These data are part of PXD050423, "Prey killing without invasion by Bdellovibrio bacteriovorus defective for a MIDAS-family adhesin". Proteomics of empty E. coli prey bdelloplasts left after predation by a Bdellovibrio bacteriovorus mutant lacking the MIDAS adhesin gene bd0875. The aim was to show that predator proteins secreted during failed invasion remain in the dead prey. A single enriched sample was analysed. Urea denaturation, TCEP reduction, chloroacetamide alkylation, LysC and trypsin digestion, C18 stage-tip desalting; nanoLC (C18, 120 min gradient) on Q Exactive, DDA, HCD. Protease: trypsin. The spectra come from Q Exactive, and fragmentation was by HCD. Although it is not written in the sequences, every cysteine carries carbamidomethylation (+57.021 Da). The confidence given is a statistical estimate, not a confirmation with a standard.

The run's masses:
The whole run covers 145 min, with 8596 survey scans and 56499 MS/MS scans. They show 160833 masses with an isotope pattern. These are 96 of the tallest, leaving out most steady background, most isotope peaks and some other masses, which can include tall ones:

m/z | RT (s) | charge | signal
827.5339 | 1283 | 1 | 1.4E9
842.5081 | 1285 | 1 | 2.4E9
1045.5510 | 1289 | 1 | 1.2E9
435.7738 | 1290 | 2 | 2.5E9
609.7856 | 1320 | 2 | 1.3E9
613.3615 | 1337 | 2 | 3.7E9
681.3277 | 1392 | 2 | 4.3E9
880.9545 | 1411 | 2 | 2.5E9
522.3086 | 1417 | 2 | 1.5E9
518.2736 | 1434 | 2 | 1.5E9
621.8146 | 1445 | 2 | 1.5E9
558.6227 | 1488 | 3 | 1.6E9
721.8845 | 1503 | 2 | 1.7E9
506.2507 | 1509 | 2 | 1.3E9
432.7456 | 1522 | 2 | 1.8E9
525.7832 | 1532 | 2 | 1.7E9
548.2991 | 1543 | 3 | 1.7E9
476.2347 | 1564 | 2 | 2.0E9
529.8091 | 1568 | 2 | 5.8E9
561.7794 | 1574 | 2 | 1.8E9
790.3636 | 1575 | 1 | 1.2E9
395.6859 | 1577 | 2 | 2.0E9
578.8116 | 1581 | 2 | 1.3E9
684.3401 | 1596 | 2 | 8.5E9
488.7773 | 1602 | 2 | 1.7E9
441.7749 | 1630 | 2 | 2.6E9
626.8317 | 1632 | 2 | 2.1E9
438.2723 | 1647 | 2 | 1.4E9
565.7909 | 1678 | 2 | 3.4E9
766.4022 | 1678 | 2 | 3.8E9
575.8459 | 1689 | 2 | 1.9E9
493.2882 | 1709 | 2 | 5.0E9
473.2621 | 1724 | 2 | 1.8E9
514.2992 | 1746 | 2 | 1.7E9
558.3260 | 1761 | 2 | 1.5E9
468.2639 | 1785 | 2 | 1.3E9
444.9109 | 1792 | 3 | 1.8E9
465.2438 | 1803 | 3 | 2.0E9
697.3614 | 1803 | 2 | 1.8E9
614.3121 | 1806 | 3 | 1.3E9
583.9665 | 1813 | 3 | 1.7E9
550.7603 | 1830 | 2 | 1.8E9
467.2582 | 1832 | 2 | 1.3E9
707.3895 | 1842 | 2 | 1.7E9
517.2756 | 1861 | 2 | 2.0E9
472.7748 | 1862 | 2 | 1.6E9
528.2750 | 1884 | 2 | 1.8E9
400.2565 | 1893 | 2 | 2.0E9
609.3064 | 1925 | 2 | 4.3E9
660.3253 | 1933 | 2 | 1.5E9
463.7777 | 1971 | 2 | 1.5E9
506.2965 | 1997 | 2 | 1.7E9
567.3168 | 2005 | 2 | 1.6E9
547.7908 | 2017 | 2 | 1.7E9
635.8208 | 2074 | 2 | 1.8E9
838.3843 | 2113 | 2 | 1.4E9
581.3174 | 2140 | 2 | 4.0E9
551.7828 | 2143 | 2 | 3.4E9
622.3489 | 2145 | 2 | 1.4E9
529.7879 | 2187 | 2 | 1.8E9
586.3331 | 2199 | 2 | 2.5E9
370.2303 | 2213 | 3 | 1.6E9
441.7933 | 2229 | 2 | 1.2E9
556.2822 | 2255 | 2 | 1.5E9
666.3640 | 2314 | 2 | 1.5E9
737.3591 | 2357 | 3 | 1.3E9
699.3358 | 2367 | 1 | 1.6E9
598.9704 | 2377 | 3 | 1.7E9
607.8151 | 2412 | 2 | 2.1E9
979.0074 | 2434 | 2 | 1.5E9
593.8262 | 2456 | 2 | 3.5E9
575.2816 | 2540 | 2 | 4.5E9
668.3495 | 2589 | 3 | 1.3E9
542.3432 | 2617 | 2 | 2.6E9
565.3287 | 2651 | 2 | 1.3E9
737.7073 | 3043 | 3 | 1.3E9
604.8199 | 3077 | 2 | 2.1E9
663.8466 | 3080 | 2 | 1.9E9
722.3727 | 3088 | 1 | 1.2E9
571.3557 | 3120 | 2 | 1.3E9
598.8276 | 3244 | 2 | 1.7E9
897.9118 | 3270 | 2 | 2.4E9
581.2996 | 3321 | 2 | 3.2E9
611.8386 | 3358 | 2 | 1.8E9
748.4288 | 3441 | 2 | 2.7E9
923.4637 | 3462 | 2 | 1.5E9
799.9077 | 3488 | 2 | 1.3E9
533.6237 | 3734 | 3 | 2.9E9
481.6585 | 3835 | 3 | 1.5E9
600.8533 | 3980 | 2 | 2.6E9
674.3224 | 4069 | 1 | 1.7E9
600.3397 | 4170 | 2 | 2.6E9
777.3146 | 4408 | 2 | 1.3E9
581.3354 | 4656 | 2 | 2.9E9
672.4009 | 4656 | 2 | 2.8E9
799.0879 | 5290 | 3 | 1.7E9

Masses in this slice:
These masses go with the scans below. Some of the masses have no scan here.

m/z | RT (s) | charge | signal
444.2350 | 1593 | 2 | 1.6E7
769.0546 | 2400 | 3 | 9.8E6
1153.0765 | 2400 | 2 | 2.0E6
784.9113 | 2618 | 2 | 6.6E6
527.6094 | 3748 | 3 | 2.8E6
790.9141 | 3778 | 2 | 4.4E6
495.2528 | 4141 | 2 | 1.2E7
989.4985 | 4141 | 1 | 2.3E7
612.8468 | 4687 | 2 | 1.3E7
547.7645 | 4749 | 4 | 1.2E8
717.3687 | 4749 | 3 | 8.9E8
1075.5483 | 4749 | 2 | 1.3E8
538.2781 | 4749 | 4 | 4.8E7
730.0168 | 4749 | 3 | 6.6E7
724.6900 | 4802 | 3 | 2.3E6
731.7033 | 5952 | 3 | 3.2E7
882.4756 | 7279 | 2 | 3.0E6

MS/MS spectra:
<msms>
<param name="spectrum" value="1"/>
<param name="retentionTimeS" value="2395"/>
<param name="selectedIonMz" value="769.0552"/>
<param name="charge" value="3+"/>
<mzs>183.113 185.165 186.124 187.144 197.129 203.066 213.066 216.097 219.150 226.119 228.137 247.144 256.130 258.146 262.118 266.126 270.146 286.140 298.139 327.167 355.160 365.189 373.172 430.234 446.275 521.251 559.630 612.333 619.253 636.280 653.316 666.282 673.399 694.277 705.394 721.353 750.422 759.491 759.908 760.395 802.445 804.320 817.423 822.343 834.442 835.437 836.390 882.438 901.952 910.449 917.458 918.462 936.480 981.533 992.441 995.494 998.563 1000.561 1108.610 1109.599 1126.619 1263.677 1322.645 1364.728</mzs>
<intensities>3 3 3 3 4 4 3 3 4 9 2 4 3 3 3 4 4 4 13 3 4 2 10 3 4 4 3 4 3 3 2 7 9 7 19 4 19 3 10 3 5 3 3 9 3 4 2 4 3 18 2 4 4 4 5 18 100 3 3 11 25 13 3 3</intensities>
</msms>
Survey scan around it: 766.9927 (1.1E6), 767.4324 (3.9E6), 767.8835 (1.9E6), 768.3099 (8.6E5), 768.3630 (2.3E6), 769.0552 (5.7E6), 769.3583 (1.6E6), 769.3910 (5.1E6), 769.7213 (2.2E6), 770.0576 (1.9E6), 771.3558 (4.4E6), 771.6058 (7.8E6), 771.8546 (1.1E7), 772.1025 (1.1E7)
Peak annotations:
446.275  y4
673.399  y6
802.445  y7
998.563  y9
1126.619  y10
1263.677  y11
1364.728  y12
759.908  y14^2+
817.423  y15^2+
910.449  y17^2+
995.494  y19^2+
203.066  b2
373.172  b4
981.533  y9-NH3
1108.610  y10-H2O
1109.599  y10-NH3
901.952  y17-NH3^2+
298.139  b3-H2O
355.160  b4-H2O
197.129  internal-PV
226.119  internal-QP
228.137  internal-QV
256.130  internal-GPT
258.146  internal-SIG
266.126  internal-HQ
Top hit: DSIGLGEDGPTHQPVEQVASLR
Conf.: 0.99

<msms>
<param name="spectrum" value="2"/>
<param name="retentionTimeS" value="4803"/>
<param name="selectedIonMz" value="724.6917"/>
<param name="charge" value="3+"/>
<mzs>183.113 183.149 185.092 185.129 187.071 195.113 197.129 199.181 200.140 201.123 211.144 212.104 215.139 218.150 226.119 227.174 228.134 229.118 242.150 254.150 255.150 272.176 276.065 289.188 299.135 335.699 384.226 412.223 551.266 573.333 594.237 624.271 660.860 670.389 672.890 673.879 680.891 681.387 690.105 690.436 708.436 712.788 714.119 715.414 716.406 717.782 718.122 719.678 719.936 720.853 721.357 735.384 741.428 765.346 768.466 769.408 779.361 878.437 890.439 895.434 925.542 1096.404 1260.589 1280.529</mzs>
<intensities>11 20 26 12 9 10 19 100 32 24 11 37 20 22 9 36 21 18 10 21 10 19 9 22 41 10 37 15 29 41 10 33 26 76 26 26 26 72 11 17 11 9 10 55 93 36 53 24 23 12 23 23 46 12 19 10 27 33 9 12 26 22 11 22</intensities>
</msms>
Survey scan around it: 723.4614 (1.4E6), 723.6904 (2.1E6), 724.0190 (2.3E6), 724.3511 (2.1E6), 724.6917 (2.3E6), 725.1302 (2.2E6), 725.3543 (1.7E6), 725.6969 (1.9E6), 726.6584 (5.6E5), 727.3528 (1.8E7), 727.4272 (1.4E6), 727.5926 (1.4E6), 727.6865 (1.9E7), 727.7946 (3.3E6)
Peak annotations:
573.333  y5
670.389  y6
335.699  y6^2+
741.428  y7
925.542  y9
769.408  y15^2+
895.434  y17^2+
624.271  b12^2+
878.437  b18^2+
Top hit: GPLDHDGFSAVEAIAPGVIER and a sodium ion in place of a proton (+21.982 Da), position not fixed by the fragments
Conf.: 0.40
Alternative assignments: something else - 0.60

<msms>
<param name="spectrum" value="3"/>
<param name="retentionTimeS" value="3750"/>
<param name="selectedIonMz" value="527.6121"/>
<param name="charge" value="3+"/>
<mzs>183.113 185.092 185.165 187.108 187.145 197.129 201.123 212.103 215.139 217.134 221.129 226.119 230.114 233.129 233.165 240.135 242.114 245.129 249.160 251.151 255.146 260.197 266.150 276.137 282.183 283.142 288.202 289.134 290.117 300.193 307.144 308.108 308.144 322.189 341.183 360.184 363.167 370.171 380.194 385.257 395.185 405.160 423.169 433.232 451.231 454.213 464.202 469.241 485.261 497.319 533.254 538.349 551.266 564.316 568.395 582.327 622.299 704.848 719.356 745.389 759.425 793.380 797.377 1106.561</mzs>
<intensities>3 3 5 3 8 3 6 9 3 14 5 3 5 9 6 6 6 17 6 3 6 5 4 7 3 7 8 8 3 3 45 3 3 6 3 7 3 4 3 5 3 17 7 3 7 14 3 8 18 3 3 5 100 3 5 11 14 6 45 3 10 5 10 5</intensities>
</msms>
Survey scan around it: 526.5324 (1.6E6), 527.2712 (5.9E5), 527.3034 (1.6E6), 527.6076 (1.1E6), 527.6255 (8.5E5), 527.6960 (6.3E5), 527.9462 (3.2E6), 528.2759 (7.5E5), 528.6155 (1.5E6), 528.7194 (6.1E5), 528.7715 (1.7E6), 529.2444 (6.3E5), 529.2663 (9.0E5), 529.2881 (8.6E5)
Peak annotations:
307.144  y2
454.213  y3
551.266  y4
276.137  y4^2+
622.299  y5
719.356  y6
360.184  y6^2+
230.114  b3
289.134  y2-H2O
290.117  y2-NH3
533.254  y4-H2O
212.103  b3-H2O
283.142  b4-H2O
370.171  b5-H2O
469.241  b6-H2O
582.327  b7-H2O
745.389  b8-H2O
187.108  internal-SV
197.129  internal-VP
217.134  internal-PF-CO
245.129  internal-PF
266.150  internal-PAP
282.183  internal-SVI-H2O
300.193  internal-SVI
308.108  internal-FC
405.160  internal-PFC
Top hit: GATASVIYVPAPFCK
Conf.: 0.90

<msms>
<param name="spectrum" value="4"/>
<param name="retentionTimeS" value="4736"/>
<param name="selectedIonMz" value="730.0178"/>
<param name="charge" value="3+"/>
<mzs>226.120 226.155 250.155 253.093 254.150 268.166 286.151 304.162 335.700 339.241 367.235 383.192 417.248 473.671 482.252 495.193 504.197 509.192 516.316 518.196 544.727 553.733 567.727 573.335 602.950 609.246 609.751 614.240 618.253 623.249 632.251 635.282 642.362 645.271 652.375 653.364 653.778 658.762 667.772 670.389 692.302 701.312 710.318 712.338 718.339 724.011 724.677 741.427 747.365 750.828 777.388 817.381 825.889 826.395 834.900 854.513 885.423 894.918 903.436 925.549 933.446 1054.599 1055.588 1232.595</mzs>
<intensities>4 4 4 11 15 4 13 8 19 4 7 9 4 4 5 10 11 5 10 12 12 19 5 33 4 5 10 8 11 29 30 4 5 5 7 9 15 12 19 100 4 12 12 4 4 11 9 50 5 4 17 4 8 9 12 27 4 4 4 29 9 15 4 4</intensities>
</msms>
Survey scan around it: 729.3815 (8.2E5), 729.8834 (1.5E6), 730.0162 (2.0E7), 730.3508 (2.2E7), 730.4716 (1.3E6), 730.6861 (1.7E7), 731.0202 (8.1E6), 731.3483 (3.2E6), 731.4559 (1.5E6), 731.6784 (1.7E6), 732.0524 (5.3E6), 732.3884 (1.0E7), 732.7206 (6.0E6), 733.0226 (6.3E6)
Peak annotations: -
Top hit: unassigned

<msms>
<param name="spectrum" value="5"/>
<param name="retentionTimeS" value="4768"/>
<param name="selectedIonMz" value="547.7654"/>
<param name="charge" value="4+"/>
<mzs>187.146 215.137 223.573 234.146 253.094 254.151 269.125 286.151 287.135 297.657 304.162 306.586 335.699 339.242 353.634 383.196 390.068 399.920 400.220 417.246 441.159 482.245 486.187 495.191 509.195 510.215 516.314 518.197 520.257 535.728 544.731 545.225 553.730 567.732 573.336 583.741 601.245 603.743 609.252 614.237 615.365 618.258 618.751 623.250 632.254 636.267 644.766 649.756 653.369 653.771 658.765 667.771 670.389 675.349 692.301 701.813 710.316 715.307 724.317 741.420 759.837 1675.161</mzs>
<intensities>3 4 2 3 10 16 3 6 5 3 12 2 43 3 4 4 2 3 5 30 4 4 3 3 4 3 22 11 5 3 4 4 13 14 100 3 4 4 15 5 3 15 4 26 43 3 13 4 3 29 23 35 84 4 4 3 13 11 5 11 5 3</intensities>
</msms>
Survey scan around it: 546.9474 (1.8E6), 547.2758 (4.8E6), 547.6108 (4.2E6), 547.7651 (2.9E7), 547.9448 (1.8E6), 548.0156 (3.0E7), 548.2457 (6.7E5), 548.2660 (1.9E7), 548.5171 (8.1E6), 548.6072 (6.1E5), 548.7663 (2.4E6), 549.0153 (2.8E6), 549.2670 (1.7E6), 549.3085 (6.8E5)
Peak annotations: -
Top hit: no reliable match

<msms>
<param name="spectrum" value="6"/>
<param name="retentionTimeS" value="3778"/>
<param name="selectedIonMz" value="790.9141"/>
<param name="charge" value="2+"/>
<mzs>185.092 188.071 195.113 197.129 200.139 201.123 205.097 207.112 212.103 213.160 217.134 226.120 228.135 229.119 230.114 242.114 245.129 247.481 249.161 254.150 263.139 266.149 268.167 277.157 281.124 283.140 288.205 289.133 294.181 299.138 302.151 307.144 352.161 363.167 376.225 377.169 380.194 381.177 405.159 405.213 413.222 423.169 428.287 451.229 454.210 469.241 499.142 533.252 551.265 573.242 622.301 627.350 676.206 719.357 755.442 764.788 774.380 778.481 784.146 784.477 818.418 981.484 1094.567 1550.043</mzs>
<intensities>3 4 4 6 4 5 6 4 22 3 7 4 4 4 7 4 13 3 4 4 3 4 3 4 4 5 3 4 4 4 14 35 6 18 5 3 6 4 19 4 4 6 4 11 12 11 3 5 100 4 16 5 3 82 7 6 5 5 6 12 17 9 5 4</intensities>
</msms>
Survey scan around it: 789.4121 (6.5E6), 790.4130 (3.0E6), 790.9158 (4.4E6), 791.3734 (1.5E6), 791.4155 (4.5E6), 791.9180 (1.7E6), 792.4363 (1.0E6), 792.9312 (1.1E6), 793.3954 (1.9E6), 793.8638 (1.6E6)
The same neutral mass as scan 3, in a different charge state and at about the same time. The peaks in common include scan 3's b3, y2, y3, y4, y5 and y6.
Peak annotations:
307.144  y2
454.210  y3
551.265  y4
622.301  y5
719.357  y6
818.418  y7
981.484  y8
1094.567  y9
230.114  b3
289.133  y2-H2O
533.252  y4-H2O
212.103  b3-H2O
283.140  b4-H2O
469.241  b6-H2O
197.129  internal-VP
213.160  internal-VI
217.134  internal-PF-CO
245.129  internal-PF
249.161  internal-IY-CO
263.139  internal-YV
266.149  internal-PAP
268.167  internal-VPA
277.157  internal-IY
376.225  internal-VIY
405.159  internal-PFC
Top hit: GATASVIYVPAPFCK
Conf.: 0.99

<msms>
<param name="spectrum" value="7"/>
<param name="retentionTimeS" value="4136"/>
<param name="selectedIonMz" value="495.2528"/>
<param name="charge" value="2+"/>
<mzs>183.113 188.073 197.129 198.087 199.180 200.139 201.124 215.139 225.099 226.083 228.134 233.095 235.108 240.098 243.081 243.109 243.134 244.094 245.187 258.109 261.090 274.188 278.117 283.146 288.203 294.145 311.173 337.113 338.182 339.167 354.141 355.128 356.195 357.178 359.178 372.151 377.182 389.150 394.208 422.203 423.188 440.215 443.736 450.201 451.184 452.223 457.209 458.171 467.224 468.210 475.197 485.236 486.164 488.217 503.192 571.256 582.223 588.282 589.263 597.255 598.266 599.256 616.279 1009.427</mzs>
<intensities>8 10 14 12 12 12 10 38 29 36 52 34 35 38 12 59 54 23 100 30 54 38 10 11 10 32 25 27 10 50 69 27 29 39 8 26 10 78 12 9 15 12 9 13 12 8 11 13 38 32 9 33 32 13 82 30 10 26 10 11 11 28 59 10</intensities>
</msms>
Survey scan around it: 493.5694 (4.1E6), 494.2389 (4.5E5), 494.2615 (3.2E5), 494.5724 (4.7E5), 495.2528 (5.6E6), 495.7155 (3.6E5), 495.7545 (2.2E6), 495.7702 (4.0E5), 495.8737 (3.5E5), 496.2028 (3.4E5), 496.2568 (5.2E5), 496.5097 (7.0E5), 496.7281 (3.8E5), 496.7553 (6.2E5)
Peak annotations:
245.187  y2
261.090  b2
389.150  b3
503.192  b4
616.279  b5
243.081  b2-H2O
486.164  b4-NH3
598.266  b5-H2O
599.256  b5-NH3
233.095  a2
475.197  a4
588.282  a5
339.167  internal-NLE-H2O
354.141  internal-EQN-H2O
356.195  internal-QNL
357.178  internal-NLE
372.151  internal-EQN
485.236  internal-EQNL
Top hit: MEQNLELL
Conf.: 0.95

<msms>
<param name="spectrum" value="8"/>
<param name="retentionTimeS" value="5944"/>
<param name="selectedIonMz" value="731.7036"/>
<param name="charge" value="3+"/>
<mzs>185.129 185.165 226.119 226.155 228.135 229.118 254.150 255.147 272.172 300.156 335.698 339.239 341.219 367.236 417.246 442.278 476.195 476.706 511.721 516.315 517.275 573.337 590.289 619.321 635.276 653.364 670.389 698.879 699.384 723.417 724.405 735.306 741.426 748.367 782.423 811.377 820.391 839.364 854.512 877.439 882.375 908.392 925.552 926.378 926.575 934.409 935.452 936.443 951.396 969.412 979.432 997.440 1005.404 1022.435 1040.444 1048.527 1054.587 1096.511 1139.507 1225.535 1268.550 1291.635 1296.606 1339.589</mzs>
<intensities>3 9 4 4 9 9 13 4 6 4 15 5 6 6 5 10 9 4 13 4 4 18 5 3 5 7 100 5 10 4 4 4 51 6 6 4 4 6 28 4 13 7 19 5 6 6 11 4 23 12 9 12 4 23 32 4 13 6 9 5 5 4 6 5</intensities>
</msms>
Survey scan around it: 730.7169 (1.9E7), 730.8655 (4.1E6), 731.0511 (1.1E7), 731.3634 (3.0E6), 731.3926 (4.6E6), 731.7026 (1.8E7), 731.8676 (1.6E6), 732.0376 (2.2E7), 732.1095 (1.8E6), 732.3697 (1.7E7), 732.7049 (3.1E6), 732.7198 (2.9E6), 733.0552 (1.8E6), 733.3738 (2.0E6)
Peak annotations:
417.246  y3
516.315  y4
573.337  y5
670.389  y6
335.698  y6^2+
741.426  y7
854.512  y8
925.552  y9
1054.587  y10
735.306  b7
882.375  b8
969.412  b9
1040.444  b10
1139.507  b11
1268.550  b12
1339.589  b13
653.364  y6-NH3
723.417  y7-H2O
724.405  y7-NH3
951.396  b9-H2O
1022.435  b10-H2O
511.721  b10-H2O^2+
185.129  internal-AI
226.119  internal-APG
229.118  internal-LD
254.150  internal-PGV
300.156  internal-AVE
367.236  internal-PGVI
635.276  internal-PLDHDG
Top hit: [Carbamyl]-GPLDHDGFSAVEAIAPGVIER
Conf.: 0.50
Alternative assignments: something else - 0.50

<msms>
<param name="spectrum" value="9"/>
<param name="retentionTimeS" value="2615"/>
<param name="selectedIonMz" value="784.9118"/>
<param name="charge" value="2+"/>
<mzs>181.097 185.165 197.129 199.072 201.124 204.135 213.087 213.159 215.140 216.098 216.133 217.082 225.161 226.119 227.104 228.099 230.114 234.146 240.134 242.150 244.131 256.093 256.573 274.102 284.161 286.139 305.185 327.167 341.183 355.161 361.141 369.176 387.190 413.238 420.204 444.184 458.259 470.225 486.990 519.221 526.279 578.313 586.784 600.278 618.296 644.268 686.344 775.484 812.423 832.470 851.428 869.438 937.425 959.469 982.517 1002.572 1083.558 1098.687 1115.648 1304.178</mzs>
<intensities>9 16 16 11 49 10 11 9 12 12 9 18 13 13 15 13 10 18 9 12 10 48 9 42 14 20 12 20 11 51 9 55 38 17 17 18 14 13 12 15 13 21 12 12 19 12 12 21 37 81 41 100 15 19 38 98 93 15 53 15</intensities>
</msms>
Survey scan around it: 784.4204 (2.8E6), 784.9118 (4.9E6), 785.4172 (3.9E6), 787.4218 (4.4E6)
Peak annotations:
234.146  y2
578.313  y6
812.423  y8
869.438  y9
982.517  y10
1083.558  y11
286.139  b3
387.190  b4
216.133  y2-H2O
851.428  y9-H2O
369.176  b4-H2O
256.093  internal-GDT-H2O
274.102  internal-GDT
Top hit: IGDTVTIGSFSGTVSK
Conf.: 0.99

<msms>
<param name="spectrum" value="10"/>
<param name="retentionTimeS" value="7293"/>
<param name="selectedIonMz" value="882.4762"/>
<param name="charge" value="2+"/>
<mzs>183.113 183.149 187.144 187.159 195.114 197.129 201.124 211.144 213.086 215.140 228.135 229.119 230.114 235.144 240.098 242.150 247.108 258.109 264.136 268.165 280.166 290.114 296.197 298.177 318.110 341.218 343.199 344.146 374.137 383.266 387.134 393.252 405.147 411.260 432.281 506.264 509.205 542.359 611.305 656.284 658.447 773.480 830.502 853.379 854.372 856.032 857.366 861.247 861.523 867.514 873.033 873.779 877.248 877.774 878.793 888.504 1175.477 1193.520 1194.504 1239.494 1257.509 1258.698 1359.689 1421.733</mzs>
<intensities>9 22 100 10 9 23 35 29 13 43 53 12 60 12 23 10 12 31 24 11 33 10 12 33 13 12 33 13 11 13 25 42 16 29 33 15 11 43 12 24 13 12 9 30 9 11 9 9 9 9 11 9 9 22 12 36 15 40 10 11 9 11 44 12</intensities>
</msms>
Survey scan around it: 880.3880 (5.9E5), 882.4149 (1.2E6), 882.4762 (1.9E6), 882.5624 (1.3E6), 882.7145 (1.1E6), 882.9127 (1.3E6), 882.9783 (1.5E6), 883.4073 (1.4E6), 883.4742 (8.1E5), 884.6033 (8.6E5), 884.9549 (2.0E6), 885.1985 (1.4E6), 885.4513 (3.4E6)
Peak annotations:
432.281  y4
658.447  y6
773.480  y7
888.504  y8
1258.698  y12
1421.733  y13
215.140  b2
343.199  b3
506.264  b4
197.129  b2-H2O
187.144  a2
240.098  internal-GEA-H2O
258.109  internal-GEA
344.146  internal-LDD
Top hit: TLQYGEALDDLLTAIK
Conf.: 0.90

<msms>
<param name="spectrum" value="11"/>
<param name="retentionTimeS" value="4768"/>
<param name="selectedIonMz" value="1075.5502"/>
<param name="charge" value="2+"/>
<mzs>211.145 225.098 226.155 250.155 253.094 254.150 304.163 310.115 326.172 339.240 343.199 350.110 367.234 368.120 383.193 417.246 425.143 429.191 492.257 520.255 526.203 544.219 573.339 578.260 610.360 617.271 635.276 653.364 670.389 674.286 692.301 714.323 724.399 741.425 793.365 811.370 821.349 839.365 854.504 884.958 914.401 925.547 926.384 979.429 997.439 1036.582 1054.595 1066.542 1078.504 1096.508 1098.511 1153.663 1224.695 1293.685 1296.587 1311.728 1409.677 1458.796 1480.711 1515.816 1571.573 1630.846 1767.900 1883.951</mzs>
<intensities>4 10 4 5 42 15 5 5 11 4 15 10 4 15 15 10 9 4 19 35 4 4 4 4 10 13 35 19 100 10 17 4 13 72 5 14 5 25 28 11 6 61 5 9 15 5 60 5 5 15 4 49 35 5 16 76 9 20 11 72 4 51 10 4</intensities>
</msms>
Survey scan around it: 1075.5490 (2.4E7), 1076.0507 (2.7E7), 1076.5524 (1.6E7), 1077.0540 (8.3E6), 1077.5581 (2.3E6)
Peak annotations:
304.163  y2
417.246  y3
573.339  y5
670.389  y6
741.425  y7
854.504  y8
925.547  y9
1054.595  y10
1153.663  y11
1224.695  y12
1311.728  y13
1458.796  y14
1515.816  y15
1630.846  y16
1767.900  y17
383.193  b4
520.255  b5
635.276  b6
692.301  b7
839.365  b8
997.439  b10
1096.508  b11
1296.587  b13
1409.677  b14
1480.711  b15
653.364  y6-NH3
724.399  y7-NH3
1036.582  y10-H2O
250.155  b3-H2O
617.271  b6-H2O
674.286  b7-H2O
821.349  b8-H2O
979.429  b10-H2O
1078.504  b11-H2O
492.257  a5
811.370  a8
1066.542  prec-H2O^2+
211.145  internal-PL
225.098  internal-DH-CO
253.094  internal-DH
254.150  internal-PGV
310.115  internal-HDG
326.172  internal-PLD
367.234  internal-PGVI
368.120  internal-DHD
425.143  internal-DHDG
578.260  internal-PLDHD
Top hit: GPLDHDGFSAVEAIAPGVIER
Conf.: 0.99

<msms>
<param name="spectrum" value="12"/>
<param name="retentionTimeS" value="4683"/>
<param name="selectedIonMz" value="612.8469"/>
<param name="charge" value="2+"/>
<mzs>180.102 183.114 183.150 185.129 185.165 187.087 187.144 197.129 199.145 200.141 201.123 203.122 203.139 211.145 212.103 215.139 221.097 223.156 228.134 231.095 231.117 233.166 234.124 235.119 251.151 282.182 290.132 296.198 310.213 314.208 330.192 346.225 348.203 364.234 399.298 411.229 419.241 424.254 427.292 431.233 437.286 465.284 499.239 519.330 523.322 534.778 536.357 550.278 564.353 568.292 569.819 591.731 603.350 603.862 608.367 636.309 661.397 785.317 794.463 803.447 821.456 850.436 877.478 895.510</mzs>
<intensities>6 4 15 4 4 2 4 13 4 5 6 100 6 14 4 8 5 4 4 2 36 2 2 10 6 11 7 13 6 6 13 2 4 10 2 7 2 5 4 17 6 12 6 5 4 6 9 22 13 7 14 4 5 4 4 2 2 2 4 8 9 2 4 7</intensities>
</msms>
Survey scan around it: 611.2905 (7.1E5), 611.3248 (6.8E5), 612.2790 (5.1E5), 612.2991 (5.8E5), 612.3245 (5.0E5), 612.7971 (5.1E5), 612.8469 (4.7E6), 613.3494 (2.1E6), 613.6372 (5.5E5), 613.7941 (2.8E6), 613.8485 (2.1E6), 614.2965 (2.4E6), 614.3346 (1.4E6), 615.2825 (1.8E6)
Peak annotations:
221.097  y2
568.292  y5
895.510  y8
231.117  b2
431.233  b4
794.463  b7
203.122  a2
282.182  internal-PIA
296.198  internal-VTL-H2O
314.208  internal-VTL
348.203  internal-IHP
364.234  internal-LIH
419.241  internal-HPIA
427.292  internal-VTLI
465.284  internal-TLIH
Top hit: MVVTLIHPIAM
Conf.: 0.99

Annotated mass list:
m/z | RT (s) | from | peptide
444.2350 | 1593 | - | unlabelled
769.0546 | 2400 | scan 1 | DSIGLGEDGPTHQPVEQVASLR
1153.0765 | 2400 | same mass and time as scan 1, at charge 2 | DSIGLGEDGPTHQPVEQVASLR
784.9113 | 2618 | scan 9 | IGDTVTIGSFSGTVSK
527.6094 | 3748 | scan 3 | GATASVIYVPAPFCK
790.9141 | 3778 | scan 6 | GATASVIYVPAPFCK
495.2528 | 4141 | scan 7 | MEQNLELL
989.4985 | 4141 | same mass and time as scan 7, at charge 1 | MEQNLELL
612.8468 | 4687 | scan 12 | MVVTLIHPIAM
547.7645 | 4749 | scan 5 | unlabelled
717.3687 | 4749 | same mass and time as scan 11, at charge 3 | GPLDHDGFSAVEAIAPGVIER
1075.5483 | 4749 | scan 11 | GPLDHDGFSAVEAIAPGVIER
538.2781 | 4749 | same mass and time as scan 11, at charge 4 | GPLDHDGFSAVEAIAPGVIER
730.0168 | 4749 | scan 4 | unlabelled
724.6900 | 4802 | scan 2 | GPLDHDGFSAVEAIAPGVIER with a sodium ion in place of a proton (+21.982 Da); the site is not settled (only a guess)
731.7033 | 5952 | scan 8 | [Carbamyl]-GPLDHDGFSAVEAIAPGVIER (uncertain)
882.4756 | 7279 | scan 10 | TLQYGEALDDLLTAIK